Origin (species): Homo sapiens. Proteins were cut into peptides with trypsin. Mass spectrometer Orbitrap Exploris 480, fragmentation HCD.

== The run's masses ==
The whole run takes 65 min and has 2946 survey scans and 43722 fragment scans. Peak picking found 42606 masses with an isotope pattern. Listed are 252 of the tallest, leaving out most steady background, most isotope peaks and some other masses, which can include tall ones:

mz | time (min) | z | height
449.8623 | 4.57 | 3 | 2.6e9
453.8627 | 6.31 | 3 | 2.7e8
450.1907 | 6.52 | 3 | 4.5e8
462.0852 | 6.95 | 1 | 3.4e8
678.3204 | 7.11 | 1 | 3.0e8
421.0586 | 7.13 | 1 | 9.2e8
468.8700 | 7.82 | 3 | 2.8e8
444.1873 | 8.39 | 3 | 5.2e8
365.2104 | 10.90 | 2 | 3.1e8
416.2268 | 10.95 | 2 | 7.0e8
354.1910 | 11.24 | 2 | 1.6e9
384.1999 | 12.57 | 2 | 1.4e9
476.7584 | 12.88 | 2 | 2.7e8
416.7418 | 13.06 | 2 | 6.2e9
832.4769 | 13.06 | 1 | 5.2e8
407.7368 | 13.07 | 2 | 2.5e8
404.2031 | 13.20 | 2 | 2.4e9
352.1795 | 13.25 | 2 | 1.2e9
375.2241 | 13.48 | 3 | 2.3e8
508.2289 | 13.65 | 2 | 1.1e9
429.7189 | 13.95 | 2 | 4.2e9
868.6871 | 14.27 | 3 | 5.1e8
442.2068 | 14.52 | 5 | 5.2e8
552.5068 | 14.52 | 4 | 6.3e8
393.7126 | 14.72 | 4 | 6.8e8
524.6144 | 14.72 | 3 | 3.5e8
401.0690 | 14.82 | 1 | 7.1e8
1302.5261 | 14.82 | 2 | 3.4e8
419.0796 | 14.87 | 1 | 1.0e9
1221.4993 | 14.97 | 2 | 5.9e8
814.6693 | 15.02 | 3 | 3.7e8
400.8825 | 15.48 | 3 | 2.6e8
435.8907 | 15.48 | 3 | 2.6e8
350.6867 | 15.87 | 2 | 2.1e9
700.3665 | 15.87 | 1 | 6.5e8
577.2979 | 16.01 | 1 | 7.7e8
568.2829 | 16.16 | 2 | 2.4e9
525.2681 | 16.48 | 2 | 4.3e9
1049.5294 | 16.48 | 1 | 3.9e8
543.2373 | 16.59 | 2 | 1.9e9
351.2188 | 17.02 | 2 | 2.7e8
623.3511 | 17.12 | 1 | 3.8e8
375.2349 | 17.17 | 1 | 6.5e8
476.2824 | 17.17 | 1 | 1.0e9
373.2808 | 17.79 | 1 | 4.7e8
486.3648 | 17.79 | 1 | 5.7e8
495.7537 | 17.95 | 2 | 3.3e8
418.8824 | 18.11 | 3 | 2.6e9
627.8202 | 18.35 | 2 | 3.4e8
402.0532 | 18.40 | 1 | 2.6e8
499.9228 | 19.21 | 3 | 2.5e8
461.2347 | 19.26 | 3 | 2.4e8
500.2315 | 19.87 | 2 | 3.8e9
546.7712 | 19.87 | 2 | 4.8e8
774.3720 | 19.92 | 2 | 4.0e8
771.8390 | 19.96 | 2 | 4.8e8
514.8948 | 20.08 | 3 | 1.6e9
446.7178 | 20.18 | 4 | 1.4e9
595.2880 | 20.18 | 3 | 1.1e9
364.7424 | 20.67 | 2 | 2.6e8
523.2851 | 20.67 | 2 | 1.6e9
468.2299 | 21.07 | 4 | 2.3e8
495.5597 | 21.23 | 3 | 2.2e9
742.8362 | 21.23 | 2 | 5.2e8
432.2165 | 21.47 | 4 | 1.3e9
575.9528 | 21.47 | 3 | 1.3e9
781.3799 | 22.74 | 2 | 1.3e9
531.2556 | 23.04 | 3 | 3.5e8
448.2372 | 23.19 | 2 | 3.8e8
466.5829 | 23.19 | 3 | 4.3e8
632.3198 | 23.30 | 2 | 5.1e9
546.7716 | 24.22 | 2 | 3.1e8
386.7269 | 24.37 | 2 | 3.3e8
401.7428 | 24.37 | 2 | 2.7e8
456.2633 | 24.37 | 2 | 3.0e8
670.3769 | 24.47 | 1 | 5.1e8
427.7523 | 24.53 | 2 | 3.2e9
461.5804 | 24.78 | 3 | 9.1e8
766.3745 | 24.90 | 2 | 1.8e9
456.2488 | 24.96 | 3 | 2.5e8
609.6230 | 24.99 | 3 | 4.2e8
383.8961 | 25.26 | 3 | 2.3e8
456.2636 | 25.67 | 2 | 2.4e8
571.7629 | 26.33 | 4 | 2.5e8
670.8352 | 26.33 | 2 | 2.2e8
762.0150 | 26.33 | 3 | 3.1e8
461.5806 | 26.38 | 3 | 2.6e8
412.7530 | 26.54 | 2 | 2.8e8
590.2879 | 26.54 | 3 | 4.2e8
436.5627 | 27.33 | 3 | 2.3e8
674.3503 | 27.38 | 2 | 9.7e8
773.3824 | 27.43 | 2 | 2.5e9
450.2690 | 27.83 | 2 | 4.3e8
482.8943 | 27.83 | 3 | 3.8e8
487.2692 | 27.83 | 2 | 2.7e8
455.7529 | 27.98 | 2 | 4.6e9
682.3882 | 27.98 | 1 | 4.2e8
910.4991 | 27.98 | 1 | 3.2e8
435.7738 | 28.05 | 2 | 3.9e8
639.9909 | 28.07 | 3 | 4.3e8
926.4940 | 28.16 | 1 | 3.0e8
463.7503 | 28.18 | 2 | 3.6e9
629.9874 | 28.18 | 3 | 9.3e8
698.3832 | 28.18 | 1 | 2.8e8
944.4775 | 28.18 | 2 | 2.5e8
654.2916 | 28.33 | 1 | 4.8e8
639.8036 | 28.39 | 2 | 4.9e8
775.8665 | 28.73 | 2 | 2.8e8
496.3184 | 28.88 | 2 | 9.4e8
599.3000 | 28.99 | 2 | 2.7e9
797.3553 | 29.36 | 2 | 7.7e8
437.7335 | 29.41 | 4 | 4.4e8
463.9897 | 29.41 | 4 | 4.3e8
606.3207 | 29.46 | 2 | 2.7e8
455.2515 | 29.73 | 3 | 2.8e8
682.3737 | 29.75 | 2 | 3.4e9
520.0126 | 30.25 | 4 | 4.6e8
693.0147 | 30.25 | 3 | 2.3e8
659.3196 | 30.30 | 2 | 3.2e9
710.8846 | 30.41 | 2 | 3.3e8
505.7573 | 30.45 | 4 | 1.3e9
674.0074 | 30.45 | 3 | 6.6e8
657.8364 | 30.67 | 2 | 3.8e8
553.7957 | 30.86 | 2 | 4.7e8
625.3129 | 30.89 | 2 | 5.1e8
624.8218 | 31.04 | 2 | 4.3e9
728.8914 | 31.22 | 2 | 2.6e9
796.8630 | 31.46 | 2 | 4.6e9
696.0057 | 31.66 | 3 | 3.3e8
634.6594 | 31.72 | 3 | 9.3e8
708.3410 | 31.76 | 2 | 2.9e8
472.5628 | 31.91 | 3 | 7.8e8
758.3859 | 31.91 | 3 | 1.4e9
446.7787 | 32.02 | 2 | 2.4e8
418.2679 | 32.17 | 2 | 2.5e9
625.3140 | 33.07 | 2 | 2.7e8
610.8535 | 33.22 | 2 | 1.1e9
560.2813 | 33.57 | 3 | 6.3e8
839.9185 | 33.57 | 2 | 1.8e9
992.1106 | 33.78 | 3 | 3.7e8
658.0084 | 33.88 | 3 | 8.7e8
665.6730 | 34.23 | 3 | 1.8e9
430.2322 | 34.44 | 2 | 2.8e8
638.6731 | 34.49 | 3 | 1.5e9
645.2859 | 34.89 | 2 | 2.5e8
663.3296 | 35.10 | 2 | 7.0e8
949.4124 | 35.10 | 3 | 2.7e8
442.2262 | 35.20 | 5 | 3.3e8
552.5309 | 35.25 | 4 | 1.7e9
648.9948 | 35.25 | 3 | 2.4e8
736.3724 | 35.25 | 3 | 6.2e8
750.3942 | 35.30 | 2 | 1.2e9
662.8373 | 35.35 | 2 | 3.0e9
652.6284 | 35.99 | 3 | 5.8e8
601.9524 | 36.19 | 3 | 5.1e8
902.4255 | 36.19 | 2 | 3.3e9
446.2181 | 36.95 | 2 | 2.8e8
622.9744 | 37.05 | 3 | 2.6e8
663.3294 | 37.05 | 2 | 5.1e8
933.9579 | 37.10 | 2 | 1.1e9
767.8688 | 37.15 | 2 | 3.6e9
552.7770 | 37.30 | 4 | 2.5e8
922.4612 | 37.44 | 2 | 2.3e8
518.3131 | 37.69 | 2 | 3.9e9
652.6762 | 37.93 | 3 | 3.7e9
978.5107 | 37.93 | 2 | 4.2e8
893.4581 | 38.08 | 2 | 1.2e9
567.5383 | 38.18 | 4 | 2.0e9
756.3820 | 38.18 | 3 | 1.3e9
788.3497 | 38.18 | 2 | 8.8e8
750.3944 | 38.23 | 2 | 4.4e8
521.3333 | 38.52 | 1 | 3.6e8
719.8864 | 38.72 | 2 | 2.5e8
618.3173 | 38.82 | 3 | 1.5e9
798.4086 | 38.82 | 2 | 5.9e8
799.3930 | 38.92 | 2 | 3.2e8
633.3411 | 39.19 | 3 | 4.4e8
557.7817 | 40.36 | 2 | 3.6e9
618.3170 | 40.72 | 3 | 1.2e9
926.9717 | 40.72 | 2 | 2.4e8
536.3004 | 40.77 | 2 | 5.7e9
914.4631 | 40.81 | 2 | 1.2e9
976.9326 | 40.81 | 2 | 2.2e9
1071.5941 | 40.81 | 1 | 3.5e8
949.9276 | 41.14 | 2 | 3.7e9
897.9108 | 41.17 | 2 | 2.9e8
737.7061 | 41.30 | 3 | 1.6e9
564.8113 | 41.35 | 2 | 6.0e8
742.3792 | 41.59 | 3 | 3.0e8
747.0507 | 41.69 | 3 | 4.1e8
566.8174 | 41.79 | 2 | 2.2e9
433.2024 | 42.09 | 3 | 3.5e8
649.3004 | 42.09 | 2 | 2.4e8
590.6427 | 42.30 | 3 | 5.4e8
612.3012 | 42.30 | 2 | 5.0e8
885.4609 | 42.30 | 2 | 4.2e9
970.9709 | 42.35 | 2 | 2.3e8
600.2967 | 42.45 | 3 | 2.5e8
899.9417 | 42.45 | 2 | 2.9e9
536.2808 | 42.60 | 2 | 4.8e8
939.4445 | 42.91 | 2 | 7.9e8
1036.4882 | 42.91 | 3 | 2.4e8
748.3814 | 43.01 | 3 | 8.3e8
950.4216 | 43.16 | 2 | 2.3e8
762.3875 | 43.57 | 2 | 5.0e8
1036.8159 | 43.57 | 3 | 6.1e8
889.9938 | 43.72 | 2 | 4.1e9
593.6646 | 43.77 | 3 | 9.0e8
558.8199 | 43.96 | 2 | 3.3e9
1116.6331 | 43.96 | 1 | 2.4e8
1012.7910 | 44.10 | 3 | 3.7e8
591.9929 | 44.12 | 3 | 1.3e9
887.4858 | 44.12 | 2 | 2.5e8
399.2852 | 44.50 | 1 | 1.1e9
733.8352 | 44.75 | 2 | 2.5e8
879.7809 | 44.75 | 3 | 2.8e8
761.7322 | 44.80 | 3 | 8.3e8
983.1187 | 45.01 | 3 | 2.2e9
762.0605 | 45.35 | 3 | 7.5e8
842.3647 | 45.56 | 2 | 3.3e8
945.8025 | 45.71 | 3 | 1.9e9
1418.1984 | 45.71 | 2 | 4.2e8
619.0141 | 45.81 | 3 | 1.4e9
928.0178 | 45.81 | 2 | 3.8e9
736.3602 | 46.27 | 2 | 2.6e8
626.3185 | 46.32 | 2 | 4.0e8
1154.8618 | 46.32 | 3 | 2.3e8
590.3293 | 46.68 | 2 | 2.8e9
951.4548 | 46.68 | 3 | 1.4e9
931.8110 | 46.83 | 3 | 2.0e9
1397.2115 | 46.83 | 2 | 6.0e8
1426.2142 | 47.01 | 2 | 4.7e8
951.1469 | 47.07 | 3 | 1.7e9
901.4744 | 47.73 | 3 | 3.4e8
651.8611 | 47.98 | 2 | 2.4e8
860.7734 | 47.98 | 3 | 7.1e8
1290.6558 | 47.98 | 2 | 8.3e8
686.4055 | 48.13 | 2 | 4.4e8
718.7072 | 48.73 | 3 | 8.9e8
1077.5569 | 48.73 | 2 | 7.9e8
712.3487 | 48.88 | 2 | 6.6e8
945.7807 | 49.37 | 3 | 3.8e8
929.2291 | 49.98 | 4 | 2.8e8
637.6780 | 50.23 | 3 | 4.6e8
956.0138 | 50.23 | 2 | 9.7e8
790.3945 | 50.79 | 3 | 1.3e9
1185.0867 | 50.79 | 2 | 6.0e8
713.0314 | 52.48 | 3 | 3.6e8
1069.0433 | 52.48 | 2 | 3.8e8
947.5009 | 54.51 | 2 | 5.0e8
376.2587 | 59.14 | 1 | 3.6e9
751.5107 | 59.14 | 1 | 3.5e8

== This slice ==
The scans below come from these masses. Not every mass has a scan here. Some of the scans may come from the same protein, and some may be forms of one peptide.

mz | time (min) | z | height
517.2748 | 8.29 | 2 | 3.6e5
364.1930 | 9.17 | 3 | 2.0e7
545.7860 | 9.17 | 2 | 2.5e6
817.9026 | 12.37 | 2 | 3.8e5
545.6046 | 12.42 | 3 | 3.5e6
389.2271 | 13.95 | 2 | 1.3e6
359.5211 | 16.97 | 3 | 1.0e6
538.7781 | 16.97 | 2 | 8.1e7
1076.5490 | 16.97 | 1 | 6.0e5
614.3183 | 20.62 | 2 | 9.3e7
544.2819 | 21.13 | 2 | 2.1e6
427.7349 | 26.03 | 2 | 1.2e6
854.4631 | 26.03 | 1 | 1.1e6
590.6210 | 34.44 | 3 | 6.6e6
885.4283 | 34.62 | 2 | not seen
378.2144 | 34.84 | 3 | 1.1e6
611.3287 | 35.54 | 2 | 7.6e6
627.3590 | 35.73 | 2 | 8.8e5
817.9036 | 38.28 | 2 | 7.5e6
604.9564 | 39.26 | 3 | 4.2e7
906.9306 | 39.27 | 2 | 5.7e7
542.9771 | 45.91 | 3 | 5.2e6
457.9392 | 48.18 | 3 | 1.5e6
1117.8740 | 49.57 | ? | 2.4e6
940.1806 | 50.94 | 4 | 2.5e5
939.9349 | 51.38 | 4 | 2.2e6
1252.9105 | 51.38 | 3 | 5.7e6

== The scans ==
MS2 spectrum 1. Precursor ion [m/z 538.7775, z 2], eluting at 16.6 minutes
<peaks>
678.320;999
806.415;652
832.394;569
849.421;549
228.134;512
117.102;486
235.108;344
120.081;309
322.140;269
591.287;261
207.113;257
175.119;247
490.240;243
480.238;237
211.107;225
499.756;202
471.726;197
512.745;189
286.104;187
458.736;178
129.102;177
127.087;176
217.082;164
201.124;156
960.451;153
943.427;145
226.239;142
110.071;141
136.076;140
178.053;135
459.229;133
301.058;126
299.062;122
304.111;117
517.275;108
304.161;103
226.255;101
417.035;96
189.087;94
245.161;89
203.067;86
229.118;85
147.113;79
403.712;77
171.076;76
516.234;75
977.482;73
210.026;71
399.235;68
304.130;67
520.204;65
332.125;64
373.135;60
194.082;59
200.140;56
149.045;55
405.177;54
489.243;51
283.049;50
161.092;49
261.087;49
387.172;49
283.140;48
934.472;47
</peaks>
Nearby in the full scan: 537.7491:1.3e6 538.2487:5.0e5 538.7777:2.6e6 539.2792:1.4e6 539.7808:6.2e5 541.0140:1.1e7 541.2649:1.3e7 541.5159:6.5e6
Annotation: y1 +R 175.119, y2 +E 304.161, y3 +W 490.240, y4 +T 591.287, y5 +S 678.320, y6 +K[+43.0058] 849.421, y7 +Q 977.482, y7++ 489.243, b2 +VQ 228.134, b3 +K[+43.0058] 399.235, y6-NH3 832.394, y7-NH3 960.451, y7-H2O++ 480.238, b2-NH3 211.107, a2 200.140
Putative IDs:
1. VQK[+43.0058]STWER: fairly high

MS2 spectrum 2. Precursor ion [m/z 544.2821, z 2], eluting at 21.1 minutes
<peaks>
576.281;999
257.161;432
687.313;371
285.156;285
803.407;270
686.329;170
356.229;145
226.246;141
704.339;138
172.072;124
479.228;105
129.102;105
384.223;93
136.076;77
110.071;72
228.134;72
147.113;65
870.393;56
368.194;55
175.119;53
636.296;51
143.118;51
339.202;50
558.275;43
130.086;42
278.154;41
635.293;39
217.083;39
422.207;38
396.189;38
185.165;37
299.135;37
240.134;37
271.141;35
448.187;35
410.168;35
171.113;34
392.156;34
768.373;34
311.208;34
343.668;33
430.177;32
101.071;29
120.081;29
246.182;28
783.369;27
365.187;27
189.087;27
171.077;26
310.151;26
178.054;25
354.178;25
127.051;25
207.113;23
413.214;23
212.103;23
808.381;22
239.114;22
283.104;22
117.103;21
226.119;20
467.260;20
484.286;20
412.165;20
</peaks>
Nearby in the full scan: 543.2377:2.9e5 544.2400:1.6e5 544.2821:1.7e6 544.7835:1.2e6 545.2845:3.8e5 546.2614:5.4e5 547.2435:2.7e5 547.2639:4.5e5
Annotation: y1 +K 147.113, y2 +M 278.154, y3 +S 365.187, y4 +G 422.207, y5 +G 479.228, y6 +P 576.281, y7 +Q 704.339, y8 +V 803.407, b3 +GGG 172.072, b4 +L 285.156, b5 +V 384.223, y1-H2O 129.102, y1-NH3 130.086, y6-H2O 558.275, y7-H2O 686.329, y7-NH3 687.313, y7-H2O++ 343.668, a4 257.161, a5 356.229, internal GL-CO 143.118, internal GL 171.113, internal PGG 212.103, internal QP 226.119, internal VQ 228.134, internal PGGS 299.135, internal PGGSM 430.177, imm(Q) 101.071
Putative IDs:
1. GGGLVQPGGSMK: high

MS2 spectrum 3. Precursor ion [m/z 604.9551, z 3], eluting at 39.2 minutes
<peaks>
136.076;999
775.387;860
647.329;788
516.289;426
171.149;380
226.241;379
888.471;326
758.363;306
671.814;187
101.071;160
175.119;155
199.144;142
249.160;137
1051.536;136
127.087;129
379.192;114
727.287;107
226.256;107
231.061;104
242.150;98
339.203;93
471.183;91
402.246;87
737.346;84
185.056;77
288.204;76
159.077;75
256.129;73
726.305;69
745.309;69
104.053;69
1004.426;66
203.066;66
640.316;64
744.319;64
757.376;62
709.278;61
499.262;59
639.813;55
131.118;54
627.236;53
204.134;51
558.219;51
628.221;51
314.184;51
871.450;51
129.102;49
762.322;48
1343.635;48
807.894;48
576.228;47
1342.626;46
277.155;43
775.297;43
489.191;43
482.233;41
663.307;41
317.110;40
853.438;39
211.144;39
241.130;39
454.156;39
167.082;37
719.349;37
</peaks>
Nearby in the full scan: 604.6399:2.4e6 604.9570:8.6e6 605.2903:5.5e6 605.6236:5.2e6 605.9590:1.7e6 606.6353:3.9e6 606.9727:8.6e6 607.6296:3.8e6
Annotation: y1 +R 175.119, y2 +L 288.204, y3 +N 402.246, y4 +N 516.289, y5 +M 647.329, y6 +Q 775.387, y7 +L 888.471, y8 +Y 1051.536, b2 +DD 231.061, b4 +SK[+43.0058] 489.191, b5 +S 576.228, b7 +SV 762.322, y4-NH3 499.262, y6-NH3 758.363, y7-NH3 871.450, b4-H2O 471.183, b5-H2O 558.219, b7-H2O 744.319, a2 203.066, internal LQ 242.150, internal YL-CO 249.160, internal YL 277.155, imm(Q) 101.071, imm(M) 104.053, imm(Y) 136.076
Putative IDs:
1. DDSK[+43.0058]SSVYLQMNNLR: fairly high

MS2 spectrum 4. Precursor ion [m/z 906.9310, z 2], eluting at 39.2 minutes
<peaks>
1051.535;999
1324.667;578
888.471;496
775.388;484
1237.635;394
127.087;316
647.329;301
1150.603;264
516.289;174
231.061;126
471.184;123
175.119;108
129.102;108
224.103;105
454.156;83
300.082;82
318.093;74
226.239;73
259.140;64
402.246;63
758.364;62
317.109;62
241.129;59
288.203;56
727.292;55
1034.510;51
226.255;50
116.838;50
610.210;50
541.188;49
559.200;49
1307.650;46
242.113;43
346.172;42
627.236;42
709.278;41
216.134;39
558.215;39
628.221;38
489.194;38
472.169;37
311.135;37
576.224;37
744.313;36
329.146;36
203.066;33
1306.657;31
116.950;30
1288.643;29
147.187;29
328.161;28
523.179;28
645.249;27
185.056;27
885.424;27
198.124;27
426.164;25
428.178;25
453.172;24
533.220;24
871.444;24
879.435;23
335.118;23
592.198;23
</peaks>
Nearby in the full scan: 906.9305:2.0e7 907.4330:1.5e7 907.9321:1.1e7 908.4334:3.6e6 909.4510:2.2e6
Same neutral mass as scan 3, at another charge and at about the same time. Shared peaks include that scan's y1, y2, y3, y4, y5, y6, y7 and y8.
Annotation: y1 +R 175.119, y2 +L 288.203, y3 +N 402.246, y4 +N 516.289, y5 +M 647.329, y6 +Q 775.388, y7 +L 888.471, y8 +Y 1051.535, y9 +V 1150.603, y10 +S 1237.635, y11 +S 1324.667, b2 +DD 231.061, b3 +S 318.093, b4 +K[+43.0058] 489.194, b5 +S 576.224, y6-NH3 758.364, y7-NH3 871.444, y8-NH3 1034.510, y11-H2O 1306.657, y11-NH3 1307.650, b3-H2O 300.082, b4-H2O 471.184, b4-NH3 472.169, b5-H2O 558.215, b5-NH3 559.200, b6-H2O 645.249, b7-H2O 744.313, a2 203.066, internal SK[+43.0058]-H2O 241.129, internal SK[+43.0058] 259.140, internal SK[+43.0058]S-H2O 328.161, internal SK[+43.0058]S 346.172
Putative IDs:
1. DDSK[+43.0058]SSVYLQMNNLR: fairly high

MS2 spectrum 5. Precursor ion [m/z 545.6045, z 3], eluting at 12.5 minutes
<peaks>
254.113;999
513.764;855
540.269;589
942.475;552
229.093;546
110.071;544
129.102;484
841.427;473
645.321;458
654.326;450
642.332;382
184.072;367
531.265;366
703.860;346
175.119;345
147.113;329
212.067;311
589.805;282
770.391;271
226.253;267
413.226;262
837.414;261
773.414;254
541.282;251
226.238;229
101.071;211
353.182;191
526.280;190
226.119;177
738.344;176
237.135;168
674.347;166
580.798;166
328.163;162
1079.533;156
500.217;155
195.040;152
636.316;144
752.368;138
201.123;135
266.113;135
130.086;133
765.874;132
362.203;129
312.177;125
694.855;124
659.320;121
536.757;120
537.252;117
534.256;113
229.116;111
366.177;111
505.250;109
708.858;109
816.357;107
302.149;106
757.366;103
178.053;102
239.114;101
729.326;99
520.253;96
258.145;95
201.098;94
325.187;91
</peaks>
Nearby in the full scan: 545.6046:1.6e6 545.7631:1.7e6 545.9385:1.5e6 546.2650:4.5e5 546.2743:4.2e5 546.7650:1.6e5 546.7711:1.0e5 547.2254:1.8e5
Annotation: y1 +R 175.119, y2 +H 312.177, y3 +T 413.226, y4 +Q 541.282, y5 +T 642.332, y6 +Q 770.391, y7 +A 841.427, y8 +T 942.475, y9 +H 1079.533, y9++ 540.269, y10++ +V 589.805, y11++ +E 654.326, y12++ +V 703.860, b2 +NN 229.093, b3 +V 328.163, y9-H2O++ 531.265, y10-H2O++ 580.798, y11-H2O++ 645.321, y12-H2O++ 694.855, b2-NH3 212.067, a2 201.098, internal VE-CO 201.123, internal VE 229.116, internal VH 237.135, internal HT 239.114, internal EVH 366.177, imm(Q) 101.071, imm(H) 110.071
Putative IDs:
1. NNVEVHTAQTQTHR: high

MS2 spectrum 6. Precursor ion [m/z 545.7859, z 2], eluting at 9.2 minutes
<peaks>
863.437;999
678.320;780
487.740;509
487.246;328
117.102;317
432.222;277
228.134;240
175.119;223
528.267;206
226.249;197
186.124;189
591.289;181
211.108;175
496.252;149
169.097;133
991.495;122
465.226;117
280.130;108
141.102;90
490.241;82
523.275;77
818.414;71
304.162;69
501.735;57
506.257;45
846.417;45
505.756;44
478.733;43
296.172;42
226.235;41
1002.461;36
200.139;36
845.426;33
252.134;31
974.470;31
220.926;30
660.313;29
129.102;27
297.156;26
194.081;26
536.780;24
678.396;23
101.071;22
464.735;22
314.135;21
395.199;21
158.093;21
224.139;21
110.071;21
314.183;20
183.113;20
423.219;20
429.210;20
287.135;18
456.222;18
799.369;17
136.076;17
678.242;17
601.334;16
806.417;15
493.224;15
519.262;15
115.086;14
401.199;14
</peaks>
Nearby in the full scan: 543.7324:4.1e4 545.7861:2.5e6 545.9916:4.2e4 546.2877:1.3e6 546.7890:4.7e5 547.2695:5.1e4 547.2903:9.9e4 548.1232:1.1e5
Compared with scan 1, the neutral mass is about 14.02 Da heavier. Recurring here: scan 1's b2, y1, y2, y3, y4 and y5. Shifted by that mass, divided by the ion's charge: that scan's y6 to 863.437, y7 to 991.495, y7++ to 496.252.
Annotation: y1 +R 175.119, y2 +E 304.162, y3 +W 490.241, y4 +T 591.289, y5 +S 678.320, y6 +K[+57.0215] 863.437, y6++ 432.222, y7 +Q 991.495, y7++ 496.252, b2 +VQ 228.134, b5 +K[+57.0215]ST 601.334, y1-NH3 158.093, y2-NH3 287.135, y5-H2O 660.313, y6-H2O 845.426, y6-NH3 846.417, y6-H2O++ 423.219, y7-NH3 974.470, y7-H2O++ 487.246, y7-NH3++ 487.740, b2-NH3 211.108, a2 200.139, precursor-H2O++ 536.780, internal QK[+57.0215] 314.183, imm(Q) 101.071
Putative IDs:
1. VQK[+57.0215]STWER: fairly high

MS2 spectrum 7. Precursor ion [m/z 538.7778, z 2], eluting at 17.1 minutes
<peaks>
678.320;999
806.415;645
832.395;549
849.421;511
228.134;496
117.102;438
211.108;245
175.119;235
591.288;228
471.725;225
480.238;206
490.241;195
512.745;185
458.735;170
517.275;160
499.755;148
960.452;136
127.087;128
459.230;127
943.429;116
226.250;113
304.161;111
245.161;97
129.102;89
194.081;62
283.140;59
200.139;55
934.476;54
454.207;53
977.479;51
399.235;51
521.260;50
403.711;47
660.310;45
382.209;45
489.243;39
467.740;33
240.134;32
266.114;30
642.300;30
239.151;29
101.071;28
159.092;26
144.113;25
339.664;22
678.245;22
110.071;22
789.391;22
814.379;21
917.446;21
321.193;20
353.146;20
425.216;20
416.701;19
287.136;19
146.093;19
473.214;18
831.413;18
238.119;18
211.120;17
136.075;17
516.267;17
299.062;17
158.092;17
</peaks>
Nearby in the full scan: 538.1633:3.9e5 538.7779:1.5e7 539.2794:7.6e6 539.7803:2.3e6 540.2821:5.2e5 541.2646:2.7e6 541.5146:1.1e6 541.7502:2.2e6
The same precursor as scan 1. Shared peaks include scan 1's y1, y2, y3, y4, y5, y6, y7 and y7++.
Annotation: y1 +R 175.119, y2 +E 304.161, y3 +W 490.241, y4 +T 591.288, y5 +S 678.320, y5++ 339.664, y6 +K[+43.0058] 849.421, y6++ 425.216, y7 +Q 977.479, y7++ 489.243, b2 +VQ 228.134, b3 +K[+43.0058] 399.235, y1-NH3 158.092, y2-NH3 287.136, y3-NH3 473.214, y5-H2O 660.310, y6-H2O 831.413, y6-NH3 832.395, y6-NH3++ 416.701, y7-NH3 960.452, y7-H2O++ 480.238, b2-NH3 211.108, b3-NH3 382.209, a2 200.139, imm(Q) 101.071, imm(W) 159.092
Putative IDs:
1. VQK[+43.0058]STWER: fairly high

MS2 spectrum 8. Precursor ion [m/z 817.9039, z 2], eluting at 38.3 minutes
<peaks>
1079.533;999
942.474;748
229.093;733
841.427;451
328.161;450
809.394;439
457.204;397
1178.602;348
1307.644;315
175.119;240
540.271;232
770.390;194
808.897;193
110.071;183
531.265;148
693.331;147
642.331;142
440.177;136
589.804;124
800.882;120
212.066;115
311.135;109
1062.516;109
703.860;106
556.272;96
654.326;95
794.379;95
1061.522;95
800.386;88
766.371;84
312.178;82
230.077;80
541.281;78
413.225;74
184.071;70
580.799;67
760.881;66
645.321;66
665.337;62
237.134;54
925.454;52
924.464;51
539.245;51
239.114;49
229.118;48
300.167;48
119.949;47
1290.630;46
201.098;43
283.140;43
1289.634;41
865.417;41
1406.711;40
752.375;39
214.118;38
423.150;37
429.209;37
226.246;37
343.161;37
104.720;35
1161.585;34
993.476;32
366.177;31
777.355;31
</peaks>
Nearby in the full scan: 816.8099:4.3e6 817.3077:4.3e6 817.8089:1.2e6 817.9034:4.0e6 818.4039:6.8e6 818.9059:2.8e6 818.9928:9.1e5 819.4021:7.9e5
The same neutral mass as scan 5, at another charge, but 26 min later. The peaks in common include that scan's y6, y7, y8, y9, y9++, y10++, y11++ and y12++.
Annotation: y1 +R 175.119, y2 +H 312.178, y3 +T 413.225, y4 +Q 541.281, y5 +T 642.331, y6 +Q 770.390, y7 +A 841.427, y8 +T 942.474, y9 +H 1079.533, y9++ 540.271, y10 +V 1178.602, y10++ 589.804, y11 +E 1307.644, y11++ 654.326, y12 +V 1406.711, y12++ 703.860, y13++ +N 760.881, b2 +NN 229.093, b3 +V 328.161, b4 +E 457.204, b5 +V 556.272, b6 +H 693.331, b7 +T 794.379, b8 +A 865.417, b9 +Q 993.476, y6-H2O 752.375, y8-H2O 924.464, y8-NH3 925.454, y9-H2O 1061.522, y9-NH3 1062.516, y9-H2O++ 531.265, y10-NH3 1161.585, y10-H2O++ 580.799, y11-H2O 1289.634, y11-H2O++ 645.321, b2-NH3 212.066, b3-NH3 311.135, b4-NH3 440.177, b5-NH3 539.245, b7-NH3 777.355, a2 201.098, a3 300.167, a4 429.209, a6 665.337, precursor-H2O++ 808.897, precursor-NH3++ 809.394, internal NV 214.118, internal VE 229.118, internal VH 237.134, internal HT 239.114, internal NVE 343.161, internal EVH 366.177, imm(H) 110.071, y11-H2O isotope 1290.630
Putative IDs:
1. NNVEVHTAQTQTHR: high

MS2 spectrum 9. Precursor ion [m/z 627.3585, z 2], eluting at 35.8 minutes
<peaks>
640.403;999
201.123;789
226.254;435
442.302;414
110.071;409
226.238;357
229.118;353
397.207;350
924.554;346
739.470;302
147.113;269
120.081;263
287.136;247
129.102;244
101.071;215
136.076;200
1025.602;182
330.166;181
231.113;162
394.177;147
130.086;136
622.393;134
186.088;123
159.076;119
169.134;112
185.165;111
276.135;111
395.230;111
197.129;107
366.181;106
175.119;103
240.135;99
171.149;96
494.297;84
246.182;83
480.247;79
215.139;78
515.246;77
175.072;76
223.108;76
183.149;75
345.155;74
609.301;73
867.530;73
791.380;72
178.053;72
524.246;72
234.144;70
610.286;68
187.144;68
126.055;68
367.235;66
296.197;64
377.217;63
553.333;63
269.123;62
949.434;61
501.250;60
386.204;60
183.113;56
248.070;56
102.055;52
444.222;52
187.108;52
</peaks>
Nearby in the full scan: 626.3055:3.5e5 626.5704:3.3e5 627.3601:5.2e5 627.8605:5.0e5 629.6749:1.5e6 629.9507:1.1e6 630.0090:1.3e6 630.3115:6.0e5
Annotation: y1 +K 147.113, y2 +V 246.182, y4 +PV 442.302, y6 +PT 640.403, y7 +V 739.470, y8 +Q 867.530, y9 +G 924.554, y10 +T 1025.602, b2 +DL 229.118, b3 +T 330.166, b5 +GQ 515.246, y1-H2O 129.102, y1-NH3 130.086, y6-H2O 622.393, a2 201.123, internal TG 159.076, internal VP-CO 169.134, internal GQ 186.088, internal LT-CO 187.144, internal VP 197.129, internal LT 215.139, internal TGQ-H2O 269.123, internal TGQ 287.136, internal PVV 296.197, internal TGQV 386.204, internal VPTP 395.230, internal PTPVV 494.297, imm(Q) 101.071
Putative IDs:
1. DLTGQVPTPVVK: high
From: Microtubule-associated protein 1B (MAP1B, P46821)

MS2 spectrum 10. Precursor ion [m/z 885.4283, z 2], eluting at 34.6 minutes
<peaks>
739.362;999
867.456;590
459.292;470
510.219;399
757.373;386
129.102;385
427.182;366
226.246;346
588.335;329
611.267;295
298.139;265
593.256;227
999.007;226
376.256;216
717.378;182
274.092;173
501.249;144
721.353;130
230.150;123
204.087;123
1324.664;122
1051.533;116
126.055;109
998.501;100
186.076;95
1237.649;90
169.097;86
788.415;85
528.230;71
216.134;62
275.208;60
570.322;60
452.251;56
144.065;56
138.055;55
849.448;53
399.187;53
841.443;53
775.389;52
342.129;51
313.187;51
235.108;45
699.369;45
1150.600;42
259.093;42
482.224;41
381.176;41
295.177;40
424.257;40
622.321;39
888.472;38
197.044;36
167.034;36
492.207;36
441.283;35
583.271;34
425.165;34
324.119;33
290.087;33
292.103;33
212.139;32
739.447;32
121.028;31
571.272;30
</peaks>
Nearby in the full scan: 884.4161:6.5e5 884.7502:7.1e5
Relative to scan 3, this peptide measures about 43.00 Da lighter. Recurring here: scan 3's y6, y7 and y8.
Annotation: y6 775.389, y7 +L 888.472, y8 +Y 1051.533, y9 +V 1150.600, y10 +S 1237.649, y11 +S 1324.664
Putative IDs:
1. DDSKSSVYLQMNNLR: fairly high

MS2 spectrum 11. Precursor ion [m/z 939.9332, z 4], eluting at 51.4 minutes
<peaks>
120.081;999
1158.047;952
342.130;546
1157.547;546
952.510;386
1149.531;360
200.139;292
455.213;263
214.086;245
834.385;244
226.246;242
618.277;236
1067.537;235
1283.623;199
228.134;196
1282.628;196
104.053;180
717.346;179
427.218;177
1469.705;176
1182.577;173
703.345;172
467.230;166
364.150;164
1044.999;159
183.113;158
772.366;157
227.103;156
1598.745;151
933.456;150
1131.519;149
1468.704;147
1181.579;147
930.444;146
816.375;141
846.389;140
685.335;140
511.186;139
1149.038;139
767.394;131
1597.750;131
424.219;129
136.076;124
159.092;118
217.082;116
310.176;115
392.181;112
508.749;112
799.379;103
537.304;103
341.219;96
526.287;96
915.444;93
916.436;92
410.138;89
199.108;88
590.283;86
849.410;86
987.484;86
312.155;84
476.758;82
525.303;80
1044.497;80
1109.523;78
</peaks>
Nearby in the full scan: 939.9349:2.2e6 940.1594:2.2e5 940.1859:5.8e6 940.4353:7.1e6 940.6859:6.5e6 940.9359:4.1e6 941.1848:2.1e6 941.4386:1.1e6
Annotation: y2 +YK 310.176, y3 +N 424.219, y4 +L 537.304, y6 +TE 767.394, y8 +GK 952.510, y8++ 476.758, y9 +N[+0.9840] 1067.537, y10 +N 1181.579, y11 +T 1282.628, y12 +W 1468.704, y13 +E 1597.750, y13++ 799.379, y15++ +YV 930.444, y17++ +DI 1044.497, y19++ +PE 1157.547, b2 +QV 228.134, b6 703.345, b7 +M 834.385, b8 +V 933.456, b10 +TD 1149.531, y19-NH3++ 1149.038, b3-NH3 312.155, b5-H2O 525.303, b5-NH3 526.287, b6-H2O 685.335, b7-H2O 816.375, b8-H2O 915.444, b10-H2O 1131.519, a2 200.139, internal PE-CO 199.108, internal TD 217.082, internal PE 227.103, internal PED 342.130, internal TDF 364.150, internal DIY 392.181, internal DFM[+15.9949] 410.138, internal PEDI 455.213, internal TDFM[+15.9949] 511.186, internal PEDIY 618.277, internal PEDIYV 717.346, imm(M) 104.053, imm(F) 120.081, imm(Y) 136.076, imm(W) 159.092, y17++ isotope 1044.999, y19++ isotope 1158.047, y10 isotope 1182.577, y11 isotope 1283.623, y12 isotope 1469.705, y13 isotope 1598.745
Putative IDs:
1. QVTLTC[+57.0215]MVTDFM[+15.9949]PEDIYVEWTNN[+0.9840]GKTELNYK: high

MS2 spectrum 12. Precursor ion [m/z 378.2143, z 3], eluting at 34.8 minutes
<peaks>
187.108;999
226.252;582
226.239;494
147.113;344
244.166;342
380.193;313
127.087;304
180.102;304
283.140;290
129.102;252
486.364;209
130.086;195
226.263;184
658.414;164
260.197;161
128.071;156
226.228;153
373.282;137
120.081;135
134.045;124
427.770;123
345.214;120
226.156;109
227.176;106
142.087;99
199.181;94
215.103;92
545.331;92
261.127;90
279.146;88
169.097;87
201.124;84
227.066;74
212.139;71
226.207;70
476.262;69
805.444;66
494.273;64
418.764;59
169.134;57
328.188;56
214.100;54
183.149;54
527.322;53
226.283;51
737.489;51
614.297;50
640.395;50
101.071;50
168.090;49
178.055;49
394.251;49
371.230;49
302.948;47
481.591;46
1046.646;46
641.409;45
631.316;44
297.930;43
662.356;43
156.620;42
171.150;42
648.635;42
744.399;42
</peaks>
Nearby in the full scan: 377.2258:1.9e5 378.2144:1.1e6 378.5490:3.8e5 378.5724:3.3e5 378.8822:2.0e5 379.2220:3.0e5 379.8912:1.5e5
Annotation: y1 +K 147.113, y2 +P 244.166, y3 +T 345.214, y5 +SL 545.331, y6 +I 658.414, y7 +M[+15.9949] 805.444, b2 +DV 215.103, b3 +L 328.188, y1-H2O 129.102, y1-NH3 130.086, y2-H2O 226.156, y5-H2O 527.322, a2 187.108
Putative IDs:
1. DVLM[+15.9949]ISLTPK: high

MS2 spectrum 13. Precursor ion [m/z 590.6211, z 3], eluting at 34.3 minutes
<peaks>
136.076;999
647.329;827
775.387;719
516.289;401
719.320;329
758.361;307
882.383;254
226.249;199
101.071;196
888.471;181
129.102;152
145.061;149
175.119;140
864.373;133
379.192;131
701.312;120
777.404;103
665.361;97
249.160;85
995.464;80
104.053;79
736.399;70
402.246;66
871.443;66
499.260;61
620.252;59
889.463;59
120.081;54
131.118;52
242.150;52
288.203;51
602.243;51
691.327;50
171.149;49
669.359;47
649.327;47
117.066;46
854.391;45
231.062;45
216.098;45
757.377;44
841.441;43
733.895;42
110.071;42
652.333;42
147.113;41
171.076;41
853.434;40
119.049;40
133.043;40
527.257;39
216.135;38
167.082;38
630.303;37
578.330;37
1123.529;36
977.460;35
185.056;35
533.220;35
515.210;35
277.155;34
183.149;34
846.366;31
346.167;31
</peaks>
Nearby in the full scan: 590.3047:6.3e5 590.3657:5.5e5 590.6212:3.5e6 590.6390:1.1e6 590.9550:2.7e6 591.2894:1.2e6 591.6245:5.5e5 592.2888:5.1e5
Against scan 3, this peptide measures about 43.00 Da lighter. Shared peaks include scan 3's b2, y1, y2, y3, y4, y5, y6 and y7. Moved by the same mass: that scan's b5 to 533.220, b7 to 719.320.
Annotation: y1 +R 175.119, y2 +L 288.203, y3 +N 402.246, y4 +N 516.289, y5 +M 647.329, y6 +Q 775.387, y7 +L 888.471, b2 +DD 231.062, b5 +SKS 533.220, b6 +S 620.252, b7 +V 719.320, b8 +Y 882.383, b9 +L 995.464, b10 +Q 1123.529, y4-NH3 499.260, y5-NH3 630.303, y6-NH3 758.361, y7-NH3 871.443, b5-H2O 515.210, b6-H2O 602.243, b7-H2O 701.312, b8-H2O 864.373, b9-H2O 977.460, a7 691.327, a8 854.391, internal SK 216.135, internal LQ 242.150, internal YL-CO 249.160, internal YL 277.155, imm(Q) 101.071, imm(M) 104.053, imm(Y) 136.076
Putative IDs:
1. DDSKSSVYLQMNNLR: high

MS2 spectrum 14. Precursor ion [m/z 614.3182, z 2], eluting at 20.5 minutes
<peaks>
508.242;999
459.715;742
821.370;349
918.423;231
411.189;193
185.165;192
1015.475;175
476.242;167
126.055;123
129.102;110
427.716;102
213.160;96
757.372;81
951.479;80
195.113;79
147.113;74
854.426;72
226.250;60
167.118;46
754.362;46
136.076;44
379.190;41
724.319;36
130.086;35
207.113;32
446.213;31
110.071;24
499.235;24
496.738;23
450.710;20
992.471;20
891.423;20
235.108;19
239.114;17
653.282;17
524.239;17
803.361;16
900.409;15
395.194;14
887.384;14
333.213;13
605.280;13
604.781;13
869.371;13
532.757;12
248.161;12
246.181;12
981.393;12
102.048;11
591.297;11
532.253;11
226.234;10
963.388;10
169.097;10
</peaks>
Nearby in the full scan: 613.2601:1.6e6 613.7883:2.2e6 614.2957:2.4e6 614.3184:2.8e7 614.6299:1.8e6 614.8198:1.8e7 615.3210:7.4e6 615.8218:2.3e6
Annotation: y1 +K 147.113, y2 +T 248.161, y3 +M[+15.9949] 395.194, y4 +E 524.239, y5 +E 653.282, y6 +A 724.319, y7 +P 821.370, y7++ 411.189, y8 +P 918.423, y8++ 459.715, y9 +P 1015.475, y9++ 508.242, b2 +VL 213.160, y1-H2O 129.102, y1-NH3 130.086, y7-CH4SO 757.372, y7-H2O 803.361, y7-CH4SO++ 379.190, y8-CH4SO 854.426, y8-H2O 900.409, y8-CH4SO++ 427.716, y8-H2O++ 450.710, y9-CH4SO 951.479, y9-CH4SO++ 476.242, y9-H2O++ 499.235, a2 185.165, internal PP-CO 167.118, internal PA 169.097, internal PP 195.113
Putative IDs:
1. VLPPPAEEM[+15.9949]TK: high

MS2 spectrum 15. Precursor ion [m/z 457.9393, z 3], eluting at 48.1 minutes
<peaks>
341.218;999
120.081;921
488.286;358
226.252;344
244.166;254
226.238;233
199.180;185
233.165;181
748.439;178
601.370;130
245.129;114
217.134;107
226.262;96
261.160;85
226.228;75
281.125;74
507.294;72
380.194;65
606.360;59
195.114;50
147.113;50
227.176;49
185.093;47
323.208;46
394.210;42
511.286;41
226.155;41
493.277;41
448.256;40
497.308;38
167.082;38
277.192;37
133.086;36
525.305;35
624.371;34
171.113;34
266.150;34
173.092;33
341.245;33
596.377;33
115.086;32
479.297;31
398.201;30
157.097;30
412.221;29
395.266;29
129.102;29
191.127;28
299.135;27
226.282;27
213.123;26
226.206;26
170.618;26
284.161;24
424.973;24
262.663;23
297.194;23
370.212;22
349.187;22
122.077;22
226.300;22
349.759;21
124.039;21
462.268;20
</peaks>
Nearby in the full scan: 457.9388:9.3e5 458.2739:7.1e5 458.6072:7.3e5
Annotation: y1 +K 147.113, y2 +P 244.166, y3++ +P 171.113, y4 +F 488.286, y5 +I 601.370, y6 +F 748.439, b2 +LL 227.176, b4 +GG 341.218, b6 +PS 525.305, b7 +V 624.371, y1-H2O 129.102, y2-H2O 226.155, b4-H2O 323.208, b6-H2O 507.294, b7-H2O 606.360, a2 199.180, a6 497.308, a7 596.377, internal PS-CO 157.097, internal PS-H2O 167.082, internal PS 185.093, internal PP 195.114, internal FP-CO 217.134, internal FI-CO 233.165, internal FP 245.129, internal FI 261.160, internal PSV-H2O 266.150, internal PSV 284.161, internal GGPS 299.135, imm(F) 120.081
Putative IDs:
1. LLGGPSVFIFPPK: very low
2. LLGGPSVFLFPPK: very low
3. ILGGPSVFIFPPK: very low
The sequence fits with Ile and with Leu.

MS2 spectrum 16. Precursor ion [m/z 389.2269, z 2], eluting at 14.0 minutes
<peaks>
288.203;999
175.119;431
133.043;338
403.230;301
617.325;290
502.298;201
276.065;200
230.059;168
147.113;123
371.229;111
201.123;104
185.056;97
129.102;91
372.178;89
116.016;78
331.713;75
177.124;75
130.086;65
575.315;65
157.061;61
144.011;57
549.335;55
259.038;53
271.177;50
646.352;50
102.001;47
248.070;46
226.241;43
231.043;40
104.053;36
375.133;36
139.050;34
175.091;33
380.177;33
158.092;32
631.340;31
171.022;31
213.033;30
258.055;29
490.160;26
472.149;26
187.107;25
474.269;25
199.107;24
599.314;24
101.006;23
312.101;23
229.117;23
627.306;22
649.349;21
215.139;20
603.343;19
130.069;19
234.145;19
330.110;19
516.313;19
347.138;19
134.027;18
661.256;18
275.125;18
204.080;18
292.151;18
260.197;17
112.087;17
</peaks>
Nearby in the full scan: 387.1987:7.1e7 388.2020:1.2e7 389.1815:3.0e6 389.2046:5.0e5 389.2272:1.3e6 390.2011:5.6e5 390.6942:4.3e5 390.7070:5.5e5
Annotation: none
Putative IDs: no confident match

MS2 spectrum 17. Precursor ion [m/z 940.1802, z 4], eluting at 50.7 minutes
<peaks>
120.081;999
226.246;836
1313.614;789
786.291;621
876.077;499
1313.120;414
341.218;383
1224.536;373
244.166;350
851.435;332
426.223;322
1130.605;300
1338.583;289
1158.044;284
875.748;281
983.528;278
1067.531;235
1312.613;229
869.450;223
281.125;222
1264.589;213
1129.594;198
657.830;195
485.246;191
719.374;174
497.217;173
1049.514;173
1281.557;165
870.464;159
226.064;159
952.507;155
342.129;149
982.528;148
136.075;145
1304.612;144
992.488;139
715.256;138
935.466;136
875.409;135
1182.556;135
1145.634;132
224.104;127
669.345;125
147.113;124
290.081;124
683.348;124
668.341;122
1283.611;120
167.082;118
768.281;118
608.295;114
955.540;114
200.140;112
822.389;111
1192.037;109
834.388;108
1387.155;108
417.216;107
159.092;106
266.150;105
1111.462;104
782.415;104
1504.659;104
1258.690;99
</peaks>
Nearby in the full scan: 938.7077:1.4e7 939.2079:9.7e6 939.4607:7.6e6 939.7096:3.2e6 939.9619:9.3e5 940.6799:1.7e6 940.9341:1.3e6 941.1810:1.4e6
Annotation: none
Putative IDs: no peptide assigned

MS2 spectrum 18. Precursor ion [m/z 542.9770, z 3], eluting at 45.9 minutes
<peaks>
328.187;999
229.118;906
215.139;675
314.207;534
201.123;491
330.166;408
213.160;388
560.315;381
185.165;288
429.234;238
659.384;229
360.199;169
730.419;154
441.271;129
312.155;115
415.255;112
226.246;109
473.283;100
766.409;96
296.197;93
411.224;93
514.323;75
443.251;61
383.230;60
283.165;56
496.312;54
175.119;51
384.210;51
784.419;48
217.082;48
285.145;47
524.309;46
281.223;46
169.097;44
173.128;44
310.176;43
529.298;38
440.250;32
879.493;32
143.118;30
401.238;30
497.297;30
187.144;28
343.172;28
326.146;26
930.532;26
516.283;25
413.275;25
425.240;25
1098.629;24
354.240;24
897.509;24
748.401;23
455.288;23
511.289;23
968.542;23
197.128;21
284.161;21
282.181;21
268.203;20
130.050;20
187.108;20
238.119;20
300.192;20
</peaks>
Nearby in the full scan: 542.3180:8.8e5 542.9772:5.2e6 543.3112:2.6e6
Annotation: y1 +R 175.119, y3 +GQ 360.199, y4 +L 473.283, y5 +S 560.315, y6 +V 659.384, y7 +A 730.419, y9 +SL 930.532, y11 +PA 1098.629, b2 +VL 213.160, b3 +T 314.207, b5 +QS 529.298, b8 +PAS 784.419, b9 +L 897.509, b10 +A 968.542, y3-NH3 343.172, b3-H2O 296.197, b4-NH3 425.240, b5-H2O 511.289, b8-H2O 766.409, b9-H2O 879.493, a2 185.165, internal VSL-H2O 282.181, internal VSL 300.192, internal PASLA 440.250
Putative IDs:
1. VLTQSPASLAVSLGQR: high

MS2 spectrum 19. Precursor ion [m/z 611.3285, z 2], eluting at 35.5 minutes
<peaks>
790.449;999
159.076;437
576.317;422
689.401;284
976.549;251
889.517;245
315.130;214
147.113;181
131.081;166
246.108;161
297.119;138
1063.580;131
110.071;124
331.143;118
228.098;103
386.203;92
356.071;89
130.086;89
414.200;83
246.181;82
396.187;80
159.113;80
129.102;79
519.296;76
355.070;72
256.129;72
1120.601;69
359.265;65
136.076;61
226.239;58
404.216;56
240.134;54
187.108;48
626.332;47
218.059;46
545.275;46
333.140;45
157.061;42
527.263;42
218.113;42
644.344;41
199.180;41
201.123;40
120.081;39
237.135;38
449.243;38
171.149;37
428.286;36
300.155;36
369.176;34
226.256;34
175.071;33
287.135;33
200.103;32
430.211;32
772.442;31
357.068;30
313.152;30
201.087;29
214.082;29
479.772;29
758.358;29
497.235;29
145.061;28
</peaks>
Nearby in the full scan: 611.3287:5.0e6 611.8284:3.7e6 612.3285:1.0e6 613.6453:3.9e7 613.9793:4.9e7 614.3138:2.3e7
Annotation: y1 +K 147.113, y2 +V 246.181, y3 +L 359.265, y4 +C[+57.0215] 519.296, y5 +G 576.317, y6 +L 689.401, y7 +T 790.449, y8 +V 889.517, y9 +S 976.549, y10 +S 1063.580, y11 +G 1120.601, b2 +TG 159.076, b3 +S 246.108, b4 +S 333.140, y1-H2O 129.102, y1-NH3 130.086, y7-H2O 772.442, y9-H2O++ 479.772, b3-H2O 228.098, b4-H2O 315.130, b5-H2O 414.200, a2 131.081, a3 218.113, internal GS 145.061, internal SS-H2O 157.061, internal SV-CO 159.113, internal SS 175.071, internal SV 187.108, internal VT 201.123, internal GC[+57.0215] 218.059, internal LGC[+57.0215] 331.143, internal GC[+57.0215]LV 430.211
Putative IDs:
1. TGSSVTLGC[+57.0215]LVK: high

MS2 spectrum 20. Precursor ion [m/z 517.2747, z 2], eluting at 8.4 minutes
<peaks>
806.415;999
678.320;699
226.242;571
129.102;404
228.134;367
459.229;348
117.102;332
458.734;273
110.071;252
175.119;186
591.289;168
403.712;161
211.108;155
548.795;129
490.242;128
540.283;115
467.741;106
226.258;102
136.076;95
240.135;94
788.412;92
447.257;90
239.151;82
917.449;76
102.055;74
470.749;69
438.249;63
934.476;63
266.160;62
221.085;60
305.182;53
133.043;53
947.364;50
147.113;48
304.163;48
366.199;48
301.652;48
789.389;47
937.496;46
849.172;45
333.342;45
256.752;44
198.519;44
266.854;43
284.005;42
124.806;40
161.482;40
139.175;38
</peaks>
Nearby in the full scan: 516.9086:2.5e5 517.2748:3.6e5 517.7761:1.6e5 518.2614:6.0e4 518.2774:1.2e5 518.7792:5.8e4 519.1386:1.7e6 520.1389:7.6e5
Relative to scan 6, the neutral mass is about 57.02 Da lighter. Recurring here: that scan's b2, y1, y2, y3, y4 and y5. Shifted by that mass, divided by the ion's charge: scan 6's y6 to 806.415, y6++ to 403.712, y7 to 934.476, y7++ to 467.741.
Annotation: y1 +R 175.119, y2 +E 304.163, y3 +W 490.242, y4 +T 591.289, y5 +S 678.320, y6 +K 806.415, y6++ 403.712, y7 +Q 934.476, y7++ 467.741, b2 +VQ 228.134, y6-H2O 788.412, y6-NH3 789.389, y7-NH3 917.449, y7-H2O++ 458.734, y7-NH3++ 459.229, b2-NH3 211.108, imm(E) 102.055
Putative IDs:
1. VQKSTWER: high

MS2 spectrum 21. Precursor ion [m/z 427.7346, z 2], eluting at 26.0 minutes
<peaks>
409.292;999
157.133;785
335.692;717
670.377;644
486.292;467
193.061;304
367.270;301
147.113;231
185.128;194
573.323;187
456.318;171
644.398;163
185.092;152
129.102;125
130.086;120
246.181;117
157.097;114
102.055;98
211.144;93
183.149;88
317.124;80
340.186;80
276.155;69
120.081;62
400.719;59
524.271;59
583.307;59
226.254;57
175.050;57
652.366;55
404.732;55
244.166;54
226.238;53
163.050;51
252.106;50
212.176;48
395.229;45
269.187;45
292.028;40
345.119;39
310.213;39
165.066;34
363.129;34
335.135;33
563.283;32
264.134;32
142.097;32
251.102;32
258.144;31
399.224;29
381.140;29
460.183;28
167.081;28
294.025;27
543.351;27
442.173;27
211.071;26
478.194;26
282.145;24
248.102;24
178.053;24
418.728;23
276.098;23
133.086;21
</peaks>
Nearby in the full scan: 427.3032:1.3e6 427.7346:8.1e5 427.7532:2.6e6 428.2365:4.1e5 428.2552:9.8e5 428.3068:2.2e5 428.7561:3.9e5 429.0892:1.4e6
Annotation: y1 +K 147.113, y2 +E 276.155, y4 +PL 486.292, y5 +S 573.323, y6 +P 670.377, y6++ 335.692, b2 +SP 185.092, b3 +P 282.145, y1-H2O 129.102, y1-NH3 130.086, y2-H2O 258.144, y6-H2O 652.366, b2-H2O 167.081, b3-H2O 264.134, a2 157.097, precursor-H2O++ 418.728, internal PLE 340.186, internal PSPL 395.229, internal PSPLE 524.271, imm(E) 102.055
Putative IDs:
1. SPPSPLEK: high
From: Microtubule-associated protein 1B (MAP1B, P46821)

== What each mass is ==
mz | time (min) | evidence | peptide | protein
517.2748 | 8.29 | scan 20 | VQKSTWER | -
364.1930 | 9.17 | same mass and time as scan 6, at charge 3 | VQK[+57.0215]STWER | -
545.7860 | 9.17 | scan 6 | VQK[+57.0215]STWER | -
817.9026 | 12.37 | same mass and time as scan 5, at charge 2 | NNVEVHTAQTQTHR | -
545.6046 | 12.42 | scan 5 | NNVEVHTAQTQTHR | -
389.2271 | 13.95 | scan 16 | not assigned | -
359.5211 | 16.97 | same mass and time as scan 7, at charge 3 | VQK[+43.0058]STWER | -
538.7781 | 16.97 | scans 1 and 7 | VQK[+43.0058]STWER | -
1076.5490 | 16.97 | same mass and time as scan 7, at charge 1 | VQK[+43.0058]STWER | -
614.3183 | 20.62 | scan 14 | VLPPPAEEM[+15.9949]TK | -
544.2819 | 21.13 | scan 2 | GGGLVQPGGSMK | -
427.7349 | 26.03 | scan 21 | SPPSPLEK | MAP1B
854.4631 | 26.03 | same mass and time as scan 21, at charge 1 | SPPSPLEK | MAP1B
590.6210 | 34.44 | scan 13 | DDSKSSVYLQMNNLR | -
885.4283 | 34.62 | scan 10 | DDSKSSVYLQMNNLR | -
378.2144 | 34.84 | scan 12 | DVLM[+15.9949]ISLTPK | -
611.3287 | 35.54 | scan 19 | TGSSVTLGC[+57.0215]LVK | -
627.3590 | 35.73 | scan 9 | DLTGQVPTPVVK | MAP1B
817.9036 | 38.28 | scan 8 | NNVEVHTAQTQTHR | -
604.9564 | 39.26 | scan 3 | DDSK[+43.0058]SSVYLQMNNLR | -
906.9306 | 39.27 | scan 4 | DDSK[+43.0058]SSVYLQMNNLR | -
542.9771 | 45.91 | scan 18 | VLTQSPASLAVSLGQR | -
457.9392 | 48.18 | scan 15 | LLGGPSVFIFPPK (I or L uncertain) | -
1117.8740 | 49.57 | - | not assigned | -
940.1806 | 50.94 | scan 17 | not assigned | -
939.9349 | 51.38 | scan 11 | QVTLTC[+57.0215]MVTDFM[+15.9949]PEDIYVEWTNN[+0.9840]GKTELNYK | -
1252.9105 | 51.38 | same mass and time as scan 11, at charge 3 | QVTLTC[+57.0215]MVTDFM[+15.9949]PEDIYVEWTNN[+0.9840]GKTELNYK | -

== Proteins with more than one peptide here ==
- Scans 9 and 21: 2 peptides of Microtubule-associated protein 1B (MAP1B, P46821). These scans cover residues 520-531 and 1262-1269 of its 2468 residues.